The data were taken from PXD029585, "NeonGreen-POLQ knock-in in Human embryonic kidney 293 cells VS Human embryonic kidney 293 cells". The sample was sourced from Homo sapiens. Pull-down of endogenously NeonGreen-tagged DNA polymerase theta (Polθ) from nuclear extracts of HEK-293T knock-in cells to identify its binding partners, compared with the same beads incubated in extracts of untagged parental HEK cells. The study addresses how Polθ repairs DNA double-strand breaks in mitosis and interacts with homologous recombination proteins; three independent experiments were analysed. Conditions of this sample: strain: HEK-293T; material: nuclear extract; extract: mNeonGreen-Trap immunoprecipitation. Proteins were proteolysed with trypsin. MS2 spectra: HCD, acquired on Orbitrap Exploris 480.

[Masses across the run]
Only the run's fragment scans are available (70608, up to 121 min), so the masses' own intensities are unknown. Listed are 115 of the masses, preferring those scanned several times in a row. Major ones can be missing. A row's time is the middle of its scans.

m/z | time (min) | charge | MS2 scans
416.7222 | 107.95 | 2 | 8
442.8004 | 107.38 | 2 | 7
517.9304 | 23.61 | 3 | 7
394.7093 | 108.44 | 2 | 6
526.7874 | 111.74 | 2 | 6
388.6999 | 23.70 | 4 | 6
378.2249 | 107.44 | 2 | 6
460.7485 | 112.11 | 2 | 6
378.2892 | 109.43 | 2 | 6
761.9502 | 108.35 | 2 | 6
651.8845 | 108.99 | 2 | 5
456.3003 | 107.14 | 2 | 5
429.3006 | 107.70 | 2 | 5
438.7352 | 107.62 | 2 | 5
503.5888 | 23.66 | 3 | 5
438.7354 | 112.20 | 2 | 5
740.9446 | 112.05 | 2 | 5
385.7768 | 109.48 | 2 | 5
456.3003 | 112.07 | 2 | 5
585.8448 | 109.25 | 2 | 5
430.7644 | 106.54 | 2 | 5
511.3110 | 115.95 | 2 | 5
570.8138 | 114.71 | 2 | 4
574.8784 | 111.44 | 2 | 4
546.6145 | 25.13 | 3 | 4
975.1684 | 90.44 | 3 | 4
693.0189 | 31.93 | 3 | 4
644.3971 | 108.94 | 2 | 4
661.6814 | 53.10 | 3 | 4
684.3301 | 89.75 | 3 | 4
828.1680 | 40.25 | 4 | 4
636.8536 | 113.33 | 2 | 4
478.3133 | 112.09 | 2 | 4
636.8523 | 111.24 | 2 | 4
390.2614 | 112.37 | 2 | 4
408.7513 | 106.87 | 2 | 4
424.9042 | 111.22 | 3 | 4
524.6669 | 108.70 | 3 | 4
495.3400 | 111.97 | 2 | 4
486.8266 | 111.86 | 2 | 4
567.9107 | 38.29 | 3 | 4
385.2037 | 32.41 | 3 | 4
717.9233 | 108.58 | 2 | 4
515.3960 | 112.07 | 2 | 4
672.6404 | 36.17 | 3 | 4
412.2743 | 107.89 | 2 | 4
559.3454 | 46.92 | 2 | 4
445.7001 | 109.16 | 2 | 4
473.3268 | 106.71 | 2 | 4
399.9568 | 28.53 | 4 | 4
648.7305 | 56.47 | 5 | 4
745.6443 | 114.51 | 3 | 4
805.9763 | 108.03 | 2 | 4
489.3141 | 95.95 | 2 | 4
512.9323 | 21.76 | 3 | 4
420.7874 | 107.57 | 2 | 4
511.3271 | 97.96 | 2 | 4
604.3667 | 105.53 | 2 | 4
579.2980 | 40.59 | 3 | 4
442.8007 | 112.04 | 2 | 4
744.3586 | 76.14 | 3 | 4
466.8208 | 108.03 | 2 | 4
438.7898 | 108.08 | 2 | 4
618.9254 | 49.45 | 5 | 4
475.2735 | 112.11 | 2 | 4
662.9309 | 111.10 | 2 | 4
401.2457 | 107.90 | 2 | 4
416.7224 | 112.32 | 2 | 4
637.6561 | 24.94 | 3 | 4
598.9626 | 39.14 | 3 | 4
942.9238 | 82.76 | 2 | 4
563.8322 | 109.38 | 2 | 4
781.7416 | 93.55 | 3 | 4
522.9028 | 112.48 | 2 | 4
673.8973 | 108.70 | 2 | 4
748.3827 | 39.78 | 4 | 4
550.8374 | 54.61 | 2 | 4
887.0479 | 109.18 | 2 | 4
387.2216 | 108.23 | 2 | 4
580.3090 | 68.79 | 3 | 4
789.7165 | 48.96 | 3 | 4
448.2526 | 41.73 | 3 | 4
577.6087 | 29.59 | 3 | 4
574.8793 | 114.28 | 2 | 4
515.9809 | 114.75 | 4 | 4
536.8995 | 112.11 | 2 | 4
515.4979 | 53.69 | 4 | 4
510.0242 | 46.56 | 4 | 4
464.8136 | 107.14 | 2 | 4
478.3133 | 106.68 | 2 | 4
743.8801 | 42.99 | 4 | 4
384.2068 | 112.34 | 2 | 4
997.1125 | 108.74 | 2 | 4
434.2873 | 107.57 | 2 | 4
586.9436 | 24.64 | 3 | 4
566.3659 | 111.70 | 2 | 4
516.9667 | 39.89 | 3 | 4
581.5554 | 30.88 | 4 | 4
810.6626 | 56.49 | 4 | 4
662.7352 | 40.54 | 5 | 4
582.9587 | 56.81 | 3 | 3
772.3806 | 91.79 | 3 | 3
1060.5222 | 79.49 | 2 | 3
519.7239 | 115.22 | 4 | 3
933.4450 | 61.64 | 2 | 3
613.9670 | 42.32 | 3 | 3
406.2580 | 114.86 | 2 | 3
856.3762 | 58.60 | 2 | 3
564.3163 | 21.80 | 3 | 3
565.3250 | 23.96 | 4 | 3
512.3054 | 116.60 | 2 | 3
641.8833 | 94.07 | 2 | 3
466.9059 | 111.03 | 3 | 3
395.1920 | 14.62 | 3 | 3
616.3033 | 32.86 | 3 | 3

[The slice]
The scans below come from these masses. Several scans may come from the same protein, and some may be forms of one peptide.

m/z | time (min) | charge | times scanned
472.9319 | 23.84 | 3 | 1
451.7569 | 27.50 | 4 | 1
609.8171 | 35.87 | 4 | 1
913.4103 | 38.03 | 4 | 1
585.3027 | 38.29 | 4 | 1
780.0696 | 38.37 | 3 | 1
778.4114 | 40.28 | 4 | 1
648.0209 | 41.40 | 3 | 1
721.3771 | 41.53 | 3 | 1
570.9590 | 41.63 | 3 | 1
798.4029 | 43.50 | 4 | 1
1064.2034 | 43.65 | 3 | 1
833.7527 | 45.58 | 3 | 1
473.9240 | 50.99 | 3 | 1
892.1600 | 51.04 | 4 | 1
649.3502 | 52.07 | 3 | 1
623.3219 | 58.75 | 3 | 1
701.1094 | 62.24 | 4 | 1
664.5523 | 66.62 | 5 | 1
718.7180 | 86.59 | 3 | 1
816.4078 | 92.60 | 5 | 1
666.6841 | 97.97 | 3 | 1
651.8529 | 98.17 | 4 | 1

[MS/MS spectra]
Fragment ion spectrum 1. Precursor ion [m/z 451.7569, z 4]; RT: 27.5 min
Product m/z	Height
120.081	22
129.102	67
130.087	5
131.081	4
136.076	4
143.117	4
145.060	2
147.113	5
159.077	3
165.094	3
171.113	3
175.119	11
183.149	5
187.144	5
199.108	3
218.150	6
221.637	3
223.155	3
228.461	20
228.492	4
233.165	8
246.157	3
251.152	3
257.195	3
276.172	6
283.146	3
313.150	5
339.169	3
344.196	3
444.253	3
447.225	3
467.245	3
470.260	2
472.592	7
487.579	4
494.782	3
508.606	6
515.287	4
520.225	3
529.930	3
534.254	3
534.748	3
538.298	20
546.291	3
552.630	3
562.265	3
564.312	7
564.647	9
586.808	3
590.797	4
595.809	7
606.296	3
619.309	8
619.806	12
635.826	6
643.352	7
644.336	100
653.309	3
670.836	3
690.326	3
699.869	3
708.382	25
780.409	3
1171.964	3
Putative peptide: IFKKPDSTATERAIAR
Match probability: 0.99
Ion assignments:
ion	m/z
F immonium	120.081
y1+	175.119
a2+	233.165
y2+	246.157
internal KK	257.195
internal FK	276.172
y8++	444.253
y13+++	472.592
b9++	494.782
y14+++	515.287
y10++	538.298
y15+++	564.312
y15+++ 13C	564.647
y11-H2O++	586.808
y11++	595.809
y12-NH3++	635.826
y12++	644.336
y13-NH3++	699.869
y13++	708.382

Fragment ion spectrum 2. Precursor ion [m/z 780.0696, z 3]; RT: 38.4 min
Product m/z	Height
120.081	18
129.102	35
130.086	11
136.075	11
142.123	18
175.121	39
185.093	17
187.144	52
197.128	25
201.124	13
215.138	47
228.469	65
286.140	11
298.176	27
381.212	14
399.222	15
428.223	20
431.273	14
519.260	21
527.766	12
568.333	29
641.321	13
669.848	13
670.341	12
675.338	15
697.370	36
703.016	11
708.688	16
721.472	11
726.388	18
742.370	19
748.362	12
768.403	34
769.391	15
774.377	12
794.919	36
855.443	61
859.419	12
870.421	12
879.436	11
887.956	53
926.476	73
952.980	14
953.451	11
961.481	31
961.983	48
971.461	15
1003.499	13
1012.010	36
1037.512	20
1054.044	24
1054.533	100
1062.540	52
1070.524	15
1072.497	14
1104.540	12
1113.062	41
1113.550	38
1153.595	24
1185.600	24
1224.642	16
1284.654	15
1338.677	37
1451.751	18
Putative peptide: ITTTFGEHLNAVQASAEHQKR
Match probability: 0.99
Ion assignments:
ion	m/z
F immonium	120.081
y1+	175.121
a2+	187.144
b2-H2O+	197.128
b2+	215.138
b3-H2O+	298.176
b4-H2O+	399.222
y7++	428.223
y3+	431.273
y9-NH3++	519.260
y9++	527.766
y4+	568.333
y12++	669.848
y5+	697.370
y19+++	708.688
y13++	726.388
b14++	742.370
y6+	768.403
parent-NH3+++	774.377
y14++	794.919
y7+	855.443
y16-NH3++	879.436
y16++	887.956
y8+	926.476
y17-NH3++	952.980
y17++	961.481
y17++ 13C	961.983
y18-NH3++	1003.499
y18++	1012.010
y9-NH3+	1037.512
y9+	1054.533
y19++	1062.540
y20-NH3++	1104.540
y20++	1113.062
y10+	1153.595
b11+	1185.600
y11+	1224.642
b12+	1284.654
y12+	1338.677
y13+	1451.751

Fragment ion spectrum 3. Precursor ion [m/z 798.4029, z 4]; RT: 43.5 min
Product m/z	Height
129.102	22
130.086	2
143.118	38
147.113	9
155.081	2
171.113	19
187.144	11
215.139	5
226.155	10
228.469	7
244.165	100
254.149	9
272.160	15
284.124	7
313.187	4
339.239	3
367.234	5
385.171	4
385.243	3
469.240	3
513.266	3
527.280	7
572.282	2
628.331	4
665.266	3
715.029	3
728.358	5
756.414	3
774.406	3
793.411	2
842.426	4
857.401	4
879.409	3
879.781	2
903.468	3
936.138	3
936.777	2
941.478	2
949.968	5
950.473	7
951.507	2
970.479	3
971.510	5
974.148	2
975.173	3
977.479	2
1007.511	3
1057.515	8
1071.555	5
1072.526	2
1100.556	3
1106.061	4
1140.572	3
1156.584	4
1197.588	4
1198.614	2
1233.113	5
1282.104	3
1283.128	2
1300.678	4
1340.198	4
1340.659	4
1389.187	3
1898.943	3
Putative peptide: AVTIANS[+79.9663]PSKPSEKDSVVSLESQKTPADPK
Match probability: 0.75
Competing matches: AVTIANSPS[+79.9663]KPSEKDSVVSLESQKTPADPK, 0.10
Ion assignments under the best match:
ion	m/z
y1-H2O+	129.102
y1-NH3+	130.086
a2+	143.118
y1+	147.113
b2+	171.113
internal TI-CO	187.144
internal TI	215.139
y2-H2O+	226.155
y2+	244.165
b3-H2O+	254.149
b3+	272.160
internal PAD	284.124
internal PSK	313.187
b4-H2O+	367.234
internal TPAD	385.171
b4+	385.243
y5+	527.280
y6+	628.331
y7+	756.414
y15++	793.411
y16-NH3++	842.426
y26+++	936.138
y9+	971.510
y28+++	1007.511
y20++	1071.555
y10+	1100.556
y12+	1300.678

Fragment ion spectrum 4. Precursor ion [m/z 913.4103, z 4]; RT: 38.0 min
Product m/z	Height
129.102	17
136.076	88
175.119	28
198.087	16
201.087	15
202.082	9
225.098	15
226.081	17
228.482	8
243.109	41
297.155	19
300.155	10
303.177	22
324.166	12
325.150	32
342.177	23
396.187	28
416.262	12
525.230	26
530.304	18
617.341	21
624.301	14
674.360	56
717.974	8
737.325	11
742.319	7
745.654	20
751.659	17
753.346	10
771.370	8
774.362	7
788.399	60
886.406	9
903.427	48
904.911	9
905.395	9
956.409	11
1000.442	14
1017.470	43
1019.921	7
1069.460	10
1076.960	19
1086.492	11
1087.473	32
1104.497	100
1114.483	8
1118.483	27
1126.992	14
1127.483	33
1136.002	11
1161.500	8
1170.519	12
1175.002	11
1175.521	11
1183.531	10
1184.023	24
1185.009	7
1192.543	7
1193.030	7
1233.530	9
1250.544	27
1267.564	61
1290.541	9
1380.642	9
Putative peptide: QNVAEVESSKNASEDNHSENTLYSNDNGSNLQR
Match probability: 0.90
Ion assignments:
ion	m/z
Y immonium	136.076
y1+	175.119
internal AE	201.087
internal SN	202.082
b2-H2O+	225.098
b2-NH3+	226.081
b2+	243.109
internal VAE	300.155
y2+	303.177
b3-H2O+	324.166
b3-NH3+	325.150
b3+	342.177
b4-NH3+	396.187
y3+	416.262
b5-NH3+	525.230
y4+	530.304
y5+	617.341
b6-NH3+	624.301
y6+	674.360
b7-NH3+	753.346
y7-NH3+	771.370
y7+	788.399
y8-NH3+	886.406
y8+	903.427
y9-NH3+	1000.442
y9+	1017.470
b20-NH3++	1076.960
y10-H2O+	1086.492
y10-NH3+	1087.473
y10+	1104.497
b21-H2O++	1126.992
b21-NH3++	1127.483
b22-H2O++	1183.531
b22-NH3++	1184.023
b22++	1192.543
y11-NH3+	1250.544
y11+	1267.564
y12+	1380.642

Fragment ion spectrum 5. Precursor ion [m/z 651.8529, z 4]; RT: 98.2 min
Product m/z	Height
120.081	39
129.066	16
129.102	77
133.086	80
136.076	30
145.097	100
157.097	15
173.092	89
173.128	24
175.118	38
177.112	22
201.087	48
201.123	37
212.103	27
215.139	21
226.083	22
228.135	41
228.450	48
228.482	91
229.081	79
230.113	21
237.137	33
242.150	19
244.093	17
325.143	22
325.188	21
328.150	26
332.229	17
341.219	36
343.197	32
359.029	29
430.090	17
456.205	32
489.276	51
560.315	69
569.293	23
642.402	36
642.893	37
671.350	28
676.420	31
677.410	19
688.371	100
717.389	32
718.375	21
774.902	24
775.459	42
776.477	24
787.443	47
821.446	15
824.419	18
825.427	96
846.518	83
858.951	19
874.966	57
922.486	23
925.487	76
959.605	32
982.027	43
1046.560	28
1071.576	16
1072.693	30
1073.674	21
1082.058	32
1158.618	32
Putative peptide: TALGVAELTVTDLFRAIDQEEKGK
Match probability: 0.98
Ion assignments:
ion	m/z
F immonium	120.081
y1-H2O+	129.102
a2+	145.097
b2+	173.092
internal GVA	228.135
internal ALG	242.150
b4-H2O+	325.188
y3+	332.229
internal ALGV	341.219
b4+	343.197
y12++	717.389
y6+	718.375
y13++	774.902
b16-NH3++	821.446
y14++	825.427
y15++	874.966
y16++	925.487
y17++	982.027
y18++	1046.560
y19++	1082.058

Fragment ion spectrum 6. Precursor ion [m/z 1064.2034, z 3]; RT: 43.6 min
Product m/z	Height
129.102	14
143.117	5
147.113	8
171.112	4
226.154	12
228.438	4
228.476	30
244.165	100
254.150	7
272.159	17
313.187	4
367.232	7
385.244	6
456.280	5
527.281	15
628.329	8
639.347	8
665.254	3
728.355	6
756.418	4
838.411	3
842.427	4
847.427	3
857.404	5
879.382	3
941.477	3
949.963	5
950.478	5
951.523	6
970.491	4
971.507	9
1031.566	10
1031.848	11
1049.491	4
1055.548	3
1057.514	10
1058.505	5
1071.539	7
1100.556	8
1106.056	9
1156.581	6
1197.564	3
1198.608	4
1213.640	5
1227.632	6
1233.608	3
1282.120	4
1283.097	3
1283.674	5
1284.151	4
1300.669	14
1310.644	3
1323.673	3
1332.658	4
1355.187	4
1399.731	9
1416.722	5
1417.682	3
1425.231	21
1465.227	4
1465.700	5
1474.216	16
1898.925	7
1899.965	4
Putative peptide: AVTIANS[+79.9663]PSKPSEKDSVVSLESQKTPADPK
Match probability: 0.95
Ion assignments:
ion	m/z
y1-H2O+	129.102
a2+	143.117
y1+	147.113
b2+	171.112
y2-H2O+	226.154
y2+	244.165
b3-H2O+	254.150
b3+	272.159
internal PSK	313.187
b4-H2O+	367.232
b4+	385.244
b5+	456.280
y5+	527.281
y6+	628.329
b7-H3PO4+	639.347
y7+	756.418
y16-NH3++	842.427
b10-H3PO4+	951.523
y18-H2O++	970.491
y9+	971.507
b10+	1049.491
y20++	1071.539
y10+	1100.556
y11+	1213.640
y23++	1227.632
b24++	1282.120
b25-H3PO4++	1283.674
y12+	1300.669
b25++	1332.658
y13+	1399.731
b28-H3PO4++	1425.231
b28-NH3++	1465.700
b28++	1474.216

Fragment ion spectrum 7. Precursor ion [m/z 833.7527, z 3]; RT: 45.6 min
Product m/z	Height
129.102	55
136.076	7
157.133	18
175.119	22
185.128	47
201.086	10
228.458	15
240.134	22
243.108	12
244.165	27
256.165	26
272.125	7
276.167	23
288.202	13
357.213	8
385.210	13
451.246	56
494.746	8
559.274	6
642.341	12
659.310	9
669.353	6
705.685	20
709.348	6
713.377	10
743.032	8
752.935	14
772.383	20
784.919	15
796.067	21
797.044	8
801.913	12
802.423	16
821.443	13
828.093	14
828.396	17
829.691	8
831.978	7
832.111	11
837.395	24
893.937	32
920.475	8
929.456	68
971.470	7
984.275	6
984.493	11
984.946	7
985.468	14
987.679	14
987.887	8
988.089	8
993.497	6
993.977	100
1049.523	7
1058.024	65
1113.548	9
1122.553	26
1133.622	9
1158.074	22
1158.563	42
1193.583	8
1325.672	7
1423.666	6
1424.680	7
Putative peptide: LAAEKEALEQVAEEGRQQNETR
Match probability: 0.99
Ion assignments:
ion	m/z
a2+	157.133
y1+	175.119
b2+	185.128
internal AE	201.086
internal QN	243.108
b3+	256.165
internal AAE	272.125
y2+	276.167
a4+	357.213
b4+	385.210
y8++	494.746
y9++	559.274
b6+	642.341
y11++	659.310
b7+	713.377
y20+++	772.383
y14-H2O++	828.396
y14++	837.395
y15++	893.937
y16++	929.456
y8-NH3+	971.470
y17-NH3++	985.468
y17++	993.977
y18++	1058.024
y19-H2O++	1113.548
y19++	1122.553
y20++	1158.074
y21++	1193.583

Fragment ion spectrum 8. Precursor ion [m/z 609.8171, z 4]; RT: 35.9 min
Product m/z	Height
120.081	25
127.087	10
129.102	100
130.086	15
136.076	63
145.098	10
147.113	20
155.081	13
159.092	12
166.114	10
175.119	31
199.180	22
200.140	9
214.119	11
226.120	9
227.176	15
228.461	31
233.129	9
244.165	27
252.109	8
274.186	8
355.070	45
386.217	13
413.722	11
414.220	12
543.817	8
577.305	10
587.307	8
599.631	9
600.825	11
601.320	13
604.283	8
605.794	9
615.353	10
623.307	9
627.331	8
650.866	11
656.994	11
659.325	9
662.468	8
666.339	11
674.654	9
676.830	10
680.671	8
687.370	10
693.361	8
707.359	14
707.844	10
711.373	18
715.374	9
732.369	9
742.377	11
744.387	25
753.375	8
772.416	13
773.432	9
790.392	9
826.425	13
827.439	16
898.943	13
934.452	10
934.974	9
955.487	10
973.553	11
Putative peptide: VNLNHEVSNEDVLTKETKPNR
Match probability: 0.99
Ion assignments:
ion	m/z
y1+	175.119
b2+	214.119
y3+	386.217
y9++	543.817
y15+++	577.305
y5+	615.353
y11++	650.866
b6+	707.359
y12++	715.374
b13++	732.369
y6+	744.387
y13++	772.416
y8+	973.553

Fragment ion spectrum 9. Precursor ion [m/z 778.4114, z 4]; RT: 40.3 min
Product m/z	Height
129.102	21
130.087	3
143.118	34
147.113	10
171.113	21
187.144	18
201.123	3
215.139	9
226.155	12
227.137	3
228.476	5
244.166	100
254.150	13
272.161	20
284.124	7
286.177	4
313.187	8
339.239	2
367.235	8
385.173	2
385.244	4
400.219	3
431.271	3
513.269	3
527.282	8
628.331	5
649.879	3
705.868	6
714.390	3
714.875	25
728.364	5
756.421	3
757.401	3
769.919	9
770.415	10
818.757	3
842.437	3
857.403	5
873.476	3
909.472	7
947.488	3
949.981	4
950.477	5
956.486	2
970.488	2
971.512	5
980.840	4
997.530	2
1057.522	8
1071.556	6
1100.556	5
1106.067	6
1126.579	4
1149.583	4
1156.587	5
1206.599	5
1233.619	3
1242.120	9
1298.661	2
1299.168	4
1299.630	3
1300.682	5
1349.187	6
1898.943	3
Against scan 6, this peptide measures about 79.97 Da lighter. Recurring here: scan 6's y2+, y5+, y6+, y7+, y9+, y10+, y12+ and y20++.
Putative peptide: AVTIANSPSKPSEKDSVVSLESQKTPADPK
Match probability: 0.90
Ion assignments:
ion	m/z
y1-H2O+	129.102
y1-NH3+	130.087
a2+	143.118
y1+	147.113
b2+	171.113
internal TI-CO	187.144
internal VT	201.123
internal TI	215.139
y2-H2O+	226.155
y2-NH3+	227.137
y2+	244.166
b3-H2O+	254.150
b3+	272.161
internal PAD	284.124
internal TIA	286.177
internal PSK	313.187
b4-H2O+	367.235
internal TPAD	385.173
b4+	385.244
internal TIAN	400.219
y5+	527.282
y6+	628.331
y7+	756.421
y21+++	757.401
y23+++	818.757
y16-NH3++	842.437
y26+++	909.472
b28+++	956.486
y18-H2O++	970.488
y9+	971.512
y28+++	980.840
b20-NH3++	997.530
y20++	1071.556
y10+	1100.556
y21-H2O++	1126.579
b24-NH3++	1233.619
y12+	1300.682

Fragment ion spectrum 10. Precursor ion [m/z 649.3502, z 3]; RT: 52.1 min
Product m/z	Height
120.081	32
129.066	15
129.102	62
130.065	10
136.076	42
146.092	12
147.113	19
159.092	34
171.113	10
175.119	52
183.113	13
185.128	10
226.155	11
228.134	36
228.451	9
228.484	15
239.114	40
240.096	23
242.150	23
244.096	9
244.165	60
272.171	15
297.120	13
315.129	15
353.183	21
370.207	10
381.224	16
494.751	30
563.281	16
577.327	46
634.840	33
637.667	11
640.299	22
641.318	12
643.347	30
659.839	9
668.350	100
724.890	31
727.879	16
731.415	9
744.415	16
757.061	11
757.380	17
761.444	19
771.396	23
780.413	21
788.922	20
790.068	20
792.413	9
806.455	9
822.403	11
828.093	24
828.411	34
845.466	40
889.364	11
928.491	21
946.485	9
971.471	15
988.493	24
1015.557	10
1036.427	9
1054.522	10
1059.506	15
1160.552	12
Putative peptide: QQLQLPLHPSWEASRR
Match probability: 0.90
Ion assignments:
ion	m/z
W immonium	159.092
y1+	175.119
b2-H2O+	239.114
b2-NH3+	240.096
b3-NH3+	353.183
b3+	370.207
y8++	494.751
y9++	563.281
parent-H2O+++	643.347
y11-NH3++	659.839
y11++	668.350
y12++	724.890
y13-NH3++	780.413
y13++	788.922
y14++	845.466
y8-NH3+	971.471
y8+	988.493

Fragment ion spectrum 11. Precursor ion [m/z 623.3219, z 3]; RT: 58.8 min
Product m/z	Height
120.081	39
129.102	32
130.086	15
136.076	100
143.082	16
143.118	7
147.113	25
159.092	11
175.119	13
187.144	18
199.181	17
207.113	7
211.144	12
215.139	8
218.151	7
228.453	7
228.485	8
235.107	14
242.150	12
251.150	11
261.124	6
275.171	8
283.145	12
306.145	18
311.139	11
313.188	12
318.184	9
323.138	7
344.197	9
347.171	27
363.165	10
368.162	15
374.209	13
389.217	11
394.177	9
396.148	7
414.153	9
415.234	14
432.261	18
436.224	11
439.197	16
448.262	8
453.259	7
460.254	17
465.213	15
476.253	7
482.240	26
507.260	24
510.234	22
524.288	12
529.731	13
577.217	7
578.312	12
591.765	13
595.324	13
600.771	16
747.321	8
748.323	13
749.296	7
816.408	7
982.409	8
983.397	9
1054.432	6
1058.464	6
Putative peptide: no peptide assigned

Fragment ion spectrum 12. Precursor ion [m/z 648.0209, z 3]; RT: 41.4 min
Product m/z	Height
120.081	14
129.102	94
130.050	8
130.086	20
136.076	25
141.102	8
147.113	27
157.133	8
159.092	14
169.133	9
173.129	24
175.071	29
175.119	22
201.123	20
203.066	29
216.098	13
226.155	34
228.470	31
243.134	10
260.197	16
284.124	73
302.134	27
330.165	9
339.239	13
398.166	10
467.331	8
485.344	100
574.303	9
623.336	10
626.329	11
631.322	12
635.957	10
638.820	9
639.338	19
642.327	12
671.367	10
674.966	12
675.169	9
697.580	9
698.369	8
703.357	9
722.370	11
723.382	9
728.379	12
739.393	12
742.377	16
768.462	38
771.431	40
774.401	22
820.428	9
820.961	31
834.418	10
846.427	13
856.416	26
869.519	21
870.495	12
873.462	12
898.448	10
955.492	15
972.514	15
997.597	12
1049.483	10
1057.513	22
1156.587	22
Putative peptide: DSVVSLESQKTPADPKLK
Match probability: 0.99
Ion assignments:
ion	m/z
y1-H2O+	129.102
y1-NH3+	130.086
y1+	147.113
internal SL-CO	173.129
a2+	175.071
internal SL	201.123
b2+	203.066
internal SQ	216.098
internal PK	226.155
internal LE	243.134
y2+	260.197
b3-H2O+	284.124
b3+	302.134
internal SLE	330.165
internal PKL	339.239
y4-H2O+	467.331
y4+	485.344
y12++	671.367
y7+	768.462
y14++	771.431
y15++	820.961
y16++	870.495
y9+	997.597
b11-H2O+	1156.587

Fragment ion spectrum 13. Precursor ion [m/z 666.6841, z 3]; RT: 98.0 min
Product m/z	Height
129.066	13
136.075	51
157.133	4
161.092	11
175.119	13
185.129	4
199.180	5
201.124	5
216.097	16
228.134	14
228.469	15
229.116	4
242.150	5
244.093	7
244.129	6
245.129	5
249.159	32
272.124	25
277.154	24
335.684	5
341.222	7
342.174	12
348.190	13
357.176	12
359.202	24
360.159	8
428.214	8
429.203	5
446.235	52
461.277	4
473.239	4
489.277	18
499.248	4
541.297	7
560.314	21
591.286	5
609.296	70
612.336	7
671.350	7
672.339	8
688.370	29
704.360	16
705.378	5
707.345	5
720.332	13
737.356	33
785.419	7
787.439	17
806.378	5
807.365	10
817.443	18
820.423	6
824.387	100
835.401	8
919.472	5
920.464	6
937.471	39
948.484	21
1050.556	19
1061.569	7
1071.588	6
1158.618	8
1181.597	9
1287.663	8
Putative peptide: YLALQDLMLLSQYSPSR
Match probability: 0.99
Ion assignments:
ion	m/z
Y immonium	136.075
internal LA-CO	157.133
y1+	175.119
internal LA	185.129
internal LS	201.124
internal SQ	216.097
internal DL	229.116
internal LQ	242.150
internal QD	244.093
internal LM	245.129
a2+	249.159
internal SPS	272.124
b2+	277.154
y3-NH3+	342.174
b3+	348.190
internal LQD	357.176
y3+	359.202
internal DLM	360.159
internal ALQD	428.214
y4+	446.235
b4+	461.277
internal DLML	473.239
y5-H2O+	591.286
y5+	609.296
b6+	704.360
y6-NH3+	720.332
y6+	737.356
y7-H2O+	806.378
y7-NH3+	807.365
b7+	817.443
y7+	824.387
y8+	937.471
b8+	948.484
y9+	1050.556
b9+	1061.569
y10+	1181.597

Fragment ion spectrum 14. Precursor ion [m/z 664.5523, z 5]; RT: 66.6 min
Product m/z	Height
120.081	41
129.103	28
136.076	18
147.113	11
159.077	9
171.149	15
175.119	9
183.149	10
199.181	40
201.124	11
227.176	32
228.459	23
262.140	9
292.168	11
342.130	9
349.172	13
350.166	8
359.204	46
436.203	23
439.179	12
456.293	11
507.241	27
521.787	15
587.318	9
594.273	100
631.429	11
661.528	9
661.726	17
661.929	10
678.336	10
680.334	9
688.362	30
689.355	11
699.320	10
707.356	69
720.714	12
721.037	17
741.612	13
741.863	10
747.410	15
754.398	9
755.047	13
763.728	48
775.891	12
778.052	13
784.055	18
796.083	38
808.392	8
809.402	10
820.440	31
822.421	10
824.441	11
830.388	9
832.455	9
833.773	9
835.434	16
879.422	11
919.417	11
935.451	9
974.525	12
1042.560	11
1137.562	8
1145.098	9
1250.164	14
Putative peptide: ILYKLPGHAGSINEVAFHPDEPIIISASSDK
Match probability: 0.99
Ion assignments:
ion	m/z
F immonium	120.081
y1-H2O+	129.103
Y immonium	136.076
y1+	147.113
internal SA	159.077
a2+	199.181
internal SI	201.124
b2+	227.176
y2+	262.140
internal YK	292.168
internal PDE	342.130
y3+	349.172
y4+	436.203
y5+	507.241
y6+	594.273
y7-H2O+	689.355
y7+	707.356
b20+++	720.714
b14++	747.410
b21+++	763.728
b22+++	796.083
y8+	820.440
b16++	832.455
b23+++	833.773
b18++	974.525
b21++	1145.098
b23++	1250.164

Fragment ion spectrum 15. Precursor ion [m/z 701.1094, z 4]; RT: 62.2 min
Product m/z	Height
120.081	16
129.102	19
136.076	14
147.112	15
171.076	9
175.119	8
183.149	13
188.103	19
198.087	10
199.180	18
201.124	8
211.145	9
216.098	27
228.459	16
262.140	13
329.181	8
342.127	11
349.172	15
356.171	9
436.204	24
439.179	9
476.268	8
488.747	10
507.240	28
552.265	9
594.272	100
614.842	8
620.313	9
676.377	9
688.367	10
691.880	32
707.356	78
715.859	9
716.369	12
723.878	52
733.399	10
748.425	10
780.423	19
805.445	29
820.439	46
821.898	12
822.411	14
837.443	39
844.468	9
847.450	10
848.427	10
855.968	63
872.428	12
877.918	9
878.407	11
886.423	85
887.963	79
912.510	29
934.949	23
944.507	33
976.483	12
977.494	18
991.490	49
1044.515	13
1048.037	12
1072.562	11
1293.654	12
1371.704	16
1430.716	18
Compared with scan 14, this peptide measures about 517.32 Da lighter. The peaks in common include scan 14's y1+, y2+, y3+, y4+, y5+, y6+, y7+ and y8+. Moved by the same mass, divided by the ion's charge: scan 14's b14++ to 488.747 (b10++ here), b18++ to 715.859 (b14++ here), b21++ to 886.423 (b17++ here), b23++ to 991.490 (b19++ here).
Putative peptide: LPGHAGSINEVAFHPDEPIIISASSDK
Match probability: 0.99
Ion assignments:
ion	m/z
F immonium	120.081
y1-H2O+	129.102
y1+	147.112
a2+	183.149
internal AGS-H2O	198.087
internal SI	201.124
b2+	211.145
internal AGS	216.098
y2+	262.140
internal AGSI	329.181
internal PDE	342.127
y3+	349.172
internal AFH	356.171
y4+	436.204
internal PDEP	439.179
b5+	476.268
b10++	488.747
y5+	507.240
internal PDEPI	552.265
y6+	594.272
b7+	620.313
y7+	707.356
b14++	715.859
b8+	733.399
y8+	820.439
b16++	821.898
b9+	847.450
b17-NH3++	877.918
b17++	886.423
b18++	934.949
b10+	976.483
b19++	991.490
b20++	1048.037
b13+	1293.654
y13+	1371.704
b14+	1430.716

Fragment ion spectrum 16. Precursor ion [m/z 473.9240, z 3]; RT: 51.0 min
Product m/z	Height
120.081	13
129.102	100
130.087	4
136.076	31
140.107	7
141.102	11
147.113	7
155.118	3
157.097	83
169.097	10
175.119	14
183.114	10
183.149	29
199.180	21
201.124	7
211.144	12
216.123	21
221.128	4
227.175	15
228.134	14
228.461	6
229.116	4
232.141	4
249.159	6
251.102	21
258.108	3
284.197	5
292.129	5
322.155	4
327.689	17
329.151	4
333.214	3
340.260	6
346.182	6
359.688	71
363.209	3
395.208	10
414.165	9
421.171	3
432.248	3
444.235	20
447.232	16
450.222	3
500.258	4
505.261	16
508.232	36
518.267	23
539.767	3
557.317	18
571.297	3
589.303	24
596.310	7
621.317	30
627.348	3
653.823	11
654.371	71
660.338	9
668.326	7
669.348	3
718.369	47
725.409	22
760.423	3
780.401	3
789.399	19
Putative peptide: LILYQEAAATNGR
Match probability: 0.99
Ion assignments:
ion	m/z
Y immonium	136.076
y1+	175.119
a2+	199.180
b2+	227.175
y2+	232.141
b3+	340.260
y3+	346.182
internal YQE	421.171
y4+	447.232
y9-H2O++	450.222
y5-H2O+	500.258
y5+	518.267
y6-H2O+	571.297
y6+	589.303
y7+	660.338
b6+	760.423

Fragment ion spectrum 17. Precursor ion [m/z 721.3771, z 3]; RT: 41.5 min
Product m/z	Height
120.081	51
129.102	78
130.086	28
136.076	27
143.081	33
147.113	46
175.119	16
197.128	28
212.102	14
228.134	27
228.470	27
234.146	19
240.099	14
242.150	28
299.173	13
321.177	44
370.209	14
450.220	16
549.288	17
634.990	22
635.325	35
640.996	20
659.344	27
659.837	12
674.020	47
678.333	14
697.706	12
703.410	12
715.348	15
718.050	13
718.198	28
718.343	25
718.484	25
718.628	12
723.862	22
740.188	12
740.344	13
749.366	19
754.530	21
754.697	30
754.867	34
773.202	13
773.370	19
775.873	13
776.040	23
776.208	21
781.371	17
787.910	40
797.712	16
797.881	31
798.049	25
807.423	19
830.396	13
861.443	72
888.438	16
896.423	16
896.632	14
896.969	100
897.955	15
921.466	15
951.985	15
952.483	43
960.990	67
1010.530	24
Putative peptide: AAVQAFKEARQNVAEVESSK
Match probability: 0.99
Ion assignments:
ion	m/z
F immonium	120.081
y1-H2O+	129.102
y1-NH3+	130.086
b2+	143.081
y1+	147.113
internal VQ	228.134
y2+	234.146
b3+	242.150
internal AVQ	299.173
y3+	321.177
b4+	370.209
y4+	450.220
y5+	549.288
y17+++	640.996
y12++	659.344
y18+++	674.020
y6+	678.333
y13-NH3++	715.348
y13++	723.862
y7+	749.366
y14++	787.910
b15++	807.423
y15++	861.443
y16-NH3++	888.438
y16++	896.969
y17-H2O++	951.985
y17-NH3++	952.483
y17++	960.990
y18++	1010.530

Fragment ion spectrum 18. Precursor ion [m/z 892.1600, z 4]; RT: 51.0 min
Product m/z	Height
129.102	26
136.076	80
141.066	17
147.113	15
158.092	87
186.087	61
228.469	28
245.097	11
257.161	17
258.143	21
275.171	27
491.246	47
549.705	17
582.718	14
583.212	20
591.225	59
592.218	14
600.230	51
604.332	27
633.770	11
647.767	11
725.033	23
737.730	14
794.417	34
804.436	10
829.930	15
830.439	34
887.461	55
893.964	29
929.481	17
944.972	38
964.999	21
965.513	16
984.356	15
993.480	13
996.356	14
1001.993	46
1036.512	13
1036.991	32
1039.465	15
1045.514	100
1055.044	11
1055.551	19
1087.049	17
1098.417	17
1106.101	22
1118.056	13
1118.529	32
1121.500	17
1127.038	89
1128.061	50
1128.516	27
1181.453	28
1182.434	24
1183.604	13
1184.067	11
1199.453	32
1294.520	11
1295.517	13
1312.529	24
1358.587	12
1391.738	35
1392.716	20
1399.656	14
Putative peptide: NASEDNHSENTLYSNDNGSNLQREATVISEQK isolated at M+1
Match probability: 0.90
Ion assignments:
ion	m/z
y1-H2O+	129.102
Y immonium	136.076
y1+	147.113
a2+	158.092
b2+	186.087
y2-H2O+	257.161
y2-NH3+	258.143
y2+	275.171
y4+	491.246
b10++	549.705
b11-H2O++	591.225
b11++	600.230
y5+	604.332
b12-H2O++	647.767
y7+	804.436
y15++	830.439
y16++	887.461
y17++	944.972
b9+	984.356
y18-NH3++	993.480
y18++	1001.993
y19-H2O++	1036.512
y19-NH3++	1036.991
y19++	1045.514
b10+	1098.417
y20-H2O++	1118.056
y20-NH3++	1118.529
y20++	1127.038
b11-H2O+	1181.453
b11-NH3+	1182.434
y21++	1183.604
b11+	1199.453
b12-H2O+	1294.520
b12-NH3+	1295.517
b12+	1312.529

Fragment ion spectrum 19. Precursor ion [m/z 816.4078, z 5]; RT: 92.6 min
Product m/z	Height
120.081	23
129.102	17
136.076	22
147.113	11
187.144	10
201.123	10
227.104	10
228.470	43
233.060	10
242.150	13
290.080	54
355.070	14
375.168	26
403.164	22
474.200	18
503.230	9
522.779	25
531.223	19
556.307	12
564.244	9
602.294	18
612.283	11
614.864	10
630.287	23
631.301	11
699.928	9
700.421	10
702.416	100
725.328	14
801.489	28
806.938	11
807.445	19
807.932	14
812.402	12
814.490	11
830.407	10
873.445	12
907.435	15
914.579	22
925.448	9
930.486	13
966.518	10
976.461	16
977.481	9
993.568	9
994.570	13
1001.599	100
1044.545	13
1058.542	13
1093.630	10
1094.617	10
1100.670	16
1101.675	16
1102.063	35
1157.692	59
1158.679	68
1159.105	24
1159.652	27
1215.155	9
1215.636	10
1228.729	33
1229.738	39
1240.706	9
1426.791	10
Putative peptide: no reliable match

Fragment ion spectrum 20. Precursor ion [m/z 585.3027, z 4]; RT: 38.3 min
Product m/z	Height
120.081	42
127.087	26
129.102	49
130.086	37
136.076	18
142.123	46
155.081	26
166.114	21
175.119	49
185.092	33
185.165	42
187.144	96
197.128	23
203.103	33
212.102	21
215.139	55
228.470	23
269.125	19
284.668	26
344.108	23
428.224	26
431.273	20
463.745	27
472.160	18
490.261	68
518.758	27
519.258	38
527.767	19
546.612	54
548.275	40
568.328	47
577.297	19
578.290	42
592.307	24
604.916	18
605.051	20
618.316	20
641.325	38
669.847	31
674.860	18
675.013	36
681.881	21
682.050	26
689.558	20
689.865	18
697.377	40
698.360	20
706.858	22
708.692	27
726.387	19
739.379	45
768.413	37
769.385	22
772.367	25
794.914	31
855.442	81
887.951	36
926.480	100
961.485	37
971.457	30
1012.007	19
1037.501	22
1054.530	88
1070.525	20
Same neutral mass as scan 2, in a different charge state and at about the same time. Recurring here: scan 2's y9++, y12++, y13++, y14++, y16++, y17++, y18++ and y19+++.
Putative peptide: ITTTFGEHLNAVQASAEHQKR
Match probability: 0.99
Ion assignments:
ion	m/z
F immonium	120.081
y1+	175.119
internal TT-H2O	185.092
a2+	187.144
b2-H2O+	197.128
internal TT	203.103
b2+	215.139
y4++	284.668
y7++	428.224
y3+	431.273
y8++	463.745
y9-NH3++	519.258
y9++	527.767
y4+	568.328
y10++	577.297
y16+++	592.307
y17+++	641.325
y12++	669.847
y18+++	675.013
y5+	697.377
b13++	706.858
y19+++	708.692
y13++	726.387
y6+	768.413
y14++	794.914
y7+	855.442
y16++	887.951
y8+	926.480
y17++	961.485
y18++	1012.007
y9-NH3+	1037.501
y9+	1054.530

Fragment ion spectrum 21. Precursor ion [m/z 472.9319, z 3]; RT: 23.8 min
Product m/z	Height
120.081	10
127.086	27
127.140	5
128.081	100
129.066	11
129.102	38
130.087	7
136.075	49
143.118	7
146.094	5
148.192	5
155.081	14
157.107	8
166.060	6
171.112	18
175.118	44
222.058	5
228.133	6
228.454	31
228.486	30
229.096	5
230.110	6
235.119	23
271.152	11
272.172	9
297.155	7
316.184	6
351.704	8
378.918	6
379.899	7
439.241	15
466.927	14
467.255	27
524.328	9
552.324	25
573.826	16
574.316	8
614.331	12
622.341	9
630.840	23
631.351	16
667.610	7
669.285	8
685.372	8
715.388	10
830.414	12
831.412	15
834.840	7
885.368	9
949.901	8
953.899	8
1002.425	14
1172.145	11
Putative peptide: RNPALYASNVRR
Match probability: 0.99
Ion assignments:
ion	m/z
Y immonium	136.075
y1-H2O+	157.107
y1+	175.118
b2+	271.152
y5++	316.184
y6++	351.704
b4+	439.241
parent-H2O+++	466.927
parent-NH3+++	467.255
a5+	524.328
b5+	552.324
y10++	573.826
y5-NH3+	614.331
y11-NH3++	622.341
y11++	630.840
y5+	631.351
y6-NH3+	685.372
b6+	715.388

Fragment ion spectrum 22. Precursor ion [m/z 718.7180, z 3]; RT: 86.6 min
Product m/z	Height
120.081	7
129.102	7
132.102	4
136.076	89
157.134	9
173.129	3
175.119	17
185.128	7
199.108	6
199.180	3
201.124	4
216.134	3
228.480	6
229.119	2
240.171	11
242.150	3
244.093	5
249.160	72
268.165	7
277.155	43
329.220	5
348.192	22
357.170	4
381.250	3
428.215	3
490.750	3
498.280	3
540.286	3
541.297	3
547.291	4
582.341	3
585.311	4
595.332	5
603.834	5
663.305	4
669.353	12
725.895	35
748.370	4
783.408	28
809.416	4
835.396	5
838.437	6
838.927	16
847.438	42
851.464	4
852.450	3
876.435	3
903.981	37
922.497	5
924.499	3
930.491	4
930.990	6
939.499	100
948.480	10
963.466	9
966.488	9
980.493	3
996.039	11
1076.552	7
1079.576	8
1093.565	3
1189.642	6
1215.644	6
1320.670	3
Compared with scan 13, this peptide measures about 156.10 Da heavier. Recurring here: that scan's b2+, b3+, b8+ and y1+. Moved by the same mass: that scan's y7+ to 980.493 (y8+ here), y8+ to 1093.565 (y9+ here).
Putative peptide: YLALQDLMLLSQYSPSRR
Match probability: 0.99
Ion assignments:
ion	m/z
Y immonium	136.076
internal LA-CO	157.134
internal LS-CO	173.129
y1+	175.119
internal LA	185.128
internal LS	201.124
internal DL	229.119
internal LQ	242.150
internal QD	244.093
a2+	249.160
b2+	277.155
b3+	348.192
internal ALQD	428.215
y8++	490.750
y4-NH3+	498.280
y9++	547.291
y5-NH3+	585.311
y10++	603.834
y11++	669.353
y12++	725.895
y6-NH3+	748.370
y13++	783.408
y14-H2O++	838.437
y14-NH3++	838.927
y14++	847.438
y7-NH3+	876.435
y15++	903.981
y16-NH3++	930.990
y16++	939.499
b8+	948.480
y8-NH3+	963.466
y8+	980.493
y17++	996.039
y9-NH3+	1076.552
y9+	1093.565
y10-NH3+	1189.642
y11-NH3+	1320.670

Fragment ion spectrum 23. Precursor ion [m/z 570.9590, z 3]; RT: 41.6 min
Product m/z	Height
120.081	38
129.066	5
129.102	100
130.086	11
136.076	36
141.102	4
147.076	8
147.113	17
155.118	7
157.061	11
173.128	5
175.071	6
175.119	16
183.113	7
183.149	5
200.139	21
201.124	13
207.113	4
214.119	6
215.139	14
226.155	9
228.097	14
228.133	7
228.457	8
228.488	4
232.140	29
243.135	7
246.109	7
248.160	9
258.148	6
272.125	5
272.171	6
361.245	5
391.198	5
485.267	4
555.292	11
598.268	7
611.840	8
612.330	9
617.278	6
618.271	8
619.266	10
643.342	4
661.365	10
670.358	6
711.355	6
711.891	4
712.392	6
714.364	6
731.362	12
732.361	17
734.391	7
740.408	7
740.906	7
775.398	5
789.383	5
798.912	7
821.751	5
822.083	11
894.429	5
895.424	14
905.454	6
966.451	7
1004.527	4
Putative peptide: VNLNHEVSNEDVLTK
Match probability: 0.90
Ion assignments:
ion	m/z
y1-H2O+	129.102
y1-NH3+	130.086
y1+	147.113
b2+	214.119
y2+	248.160
y3+	361.245
b11-H2O++	617.278
b13++	732.361
b7-NH3+	789.383
y8+	905.454
y9+	1004.527

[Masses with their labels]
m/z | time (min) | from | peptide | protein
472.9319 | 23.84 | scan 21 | RNPALYASNVRR | LPCAT1
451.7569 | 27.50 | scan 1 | IFKKPDSTATERAIAR | SRFBP1
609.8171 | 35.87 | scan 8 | VNLNHEVSNEDVLTKETKPNR | FASTKD2
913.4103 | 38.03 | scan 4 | QNVAEVESSKNASEDNHSENTLYSNDNGSNLQR | SRFBP1
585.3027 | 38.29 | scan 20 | ITTTFGEHLNAVQASAEHQKR | NDC1
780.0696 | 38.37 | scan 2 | ITTTFGEHLNAVQASAEHQKR | NDC1
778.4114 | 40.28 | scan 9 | AVTIANSPSKPSEKDSVVSLESQKTPADPK | SRFBP1
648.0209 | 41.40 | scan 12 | DSVVSLESQKTPADPKLK | SRFBP1
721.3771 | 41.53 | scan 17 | AAVQAFKEARQNVAEVESSK | SRFBP1
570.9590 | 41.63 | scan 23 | VNLNHEVSNEDVLTK | FASTKD2
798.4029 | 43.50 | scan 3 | AVTIANS[+79.9663]PSKPSEKDSVVSLESQKTPADPK (site uncertain) | SRFBP1
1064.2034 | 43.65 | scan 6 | AVTIANS[+79.9663]PSKPSEKDSVVSLESQKTPADPK | SRFBP1
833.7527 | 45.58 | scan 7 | LAAEKEALEQVAEEGRQQNETR | ITPRIP
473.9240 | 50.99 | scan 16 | LILYQEAAATNGR | NDC1
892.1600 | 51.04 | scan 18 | NASEDNHSENTLYSNDNGSNLQREATVISEQK isolated at M+1 | SRFBP1
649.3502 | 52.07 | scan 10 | QQLQLPLHPSWEASRR | SRFBP1
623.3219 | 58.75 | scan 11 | unassigned | -
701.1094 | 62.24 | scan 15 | LPGHAGSINEVAFHPDEPIIISASSDK | SNRNP40
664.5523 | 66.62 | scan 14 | ILYKLPGHAGSINEVAFHPDEPIIISASSDK | SNRNP40
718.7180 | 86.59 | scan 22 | YLALQDLMLLSQYSPSRR | NDC1
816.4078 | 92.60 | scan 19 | unassigned | -
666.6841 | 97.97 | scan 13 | YLALQDLMLLSQYSPSR | NDC1
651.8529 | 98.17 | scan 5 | TALGVAELTVTDLFRAIDQEEKGK | LPCAT1

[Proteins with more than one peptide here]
- Scans 1, 3, 4, 6, 9, 10, 12, 17 and 18: 7 peptides of Serum response factor-binding protein 1 (SRFBP1, Q8NEF9). These scans cover residues 87-102, 118-169, 197-228 and 394-409 of its 429 residues.
- Scans 2, 13, 16, 20 and 22: 4 peptides of Nucleoporin NDC1 (NDC1, Q9BTX1). These scans cover residues 329-346, 380-392 and 645-665 of its 674 residues.
- Scans 5 and 21: 2 peptides of Lysophosphatidylcholine acyltransferase 1 (LPCAT1, Q8NF37). These scans cover residues 285-296 and 447-470 of its 534 residues.
- Scans 8 and 23: 2 peptides of FAST kinase domain-containing protein 2, mitochondrial (FASTKD2, Q9NYY8). These scans cover residues 133-153 of its 710 residues.
- Scans 14 and 15: 2 peptides of U5 small nuclear ribonucleoprotein 40 kDa protein (SNRNP40, Q96DI7). These scans cover residues 319-349 of its 357 residues.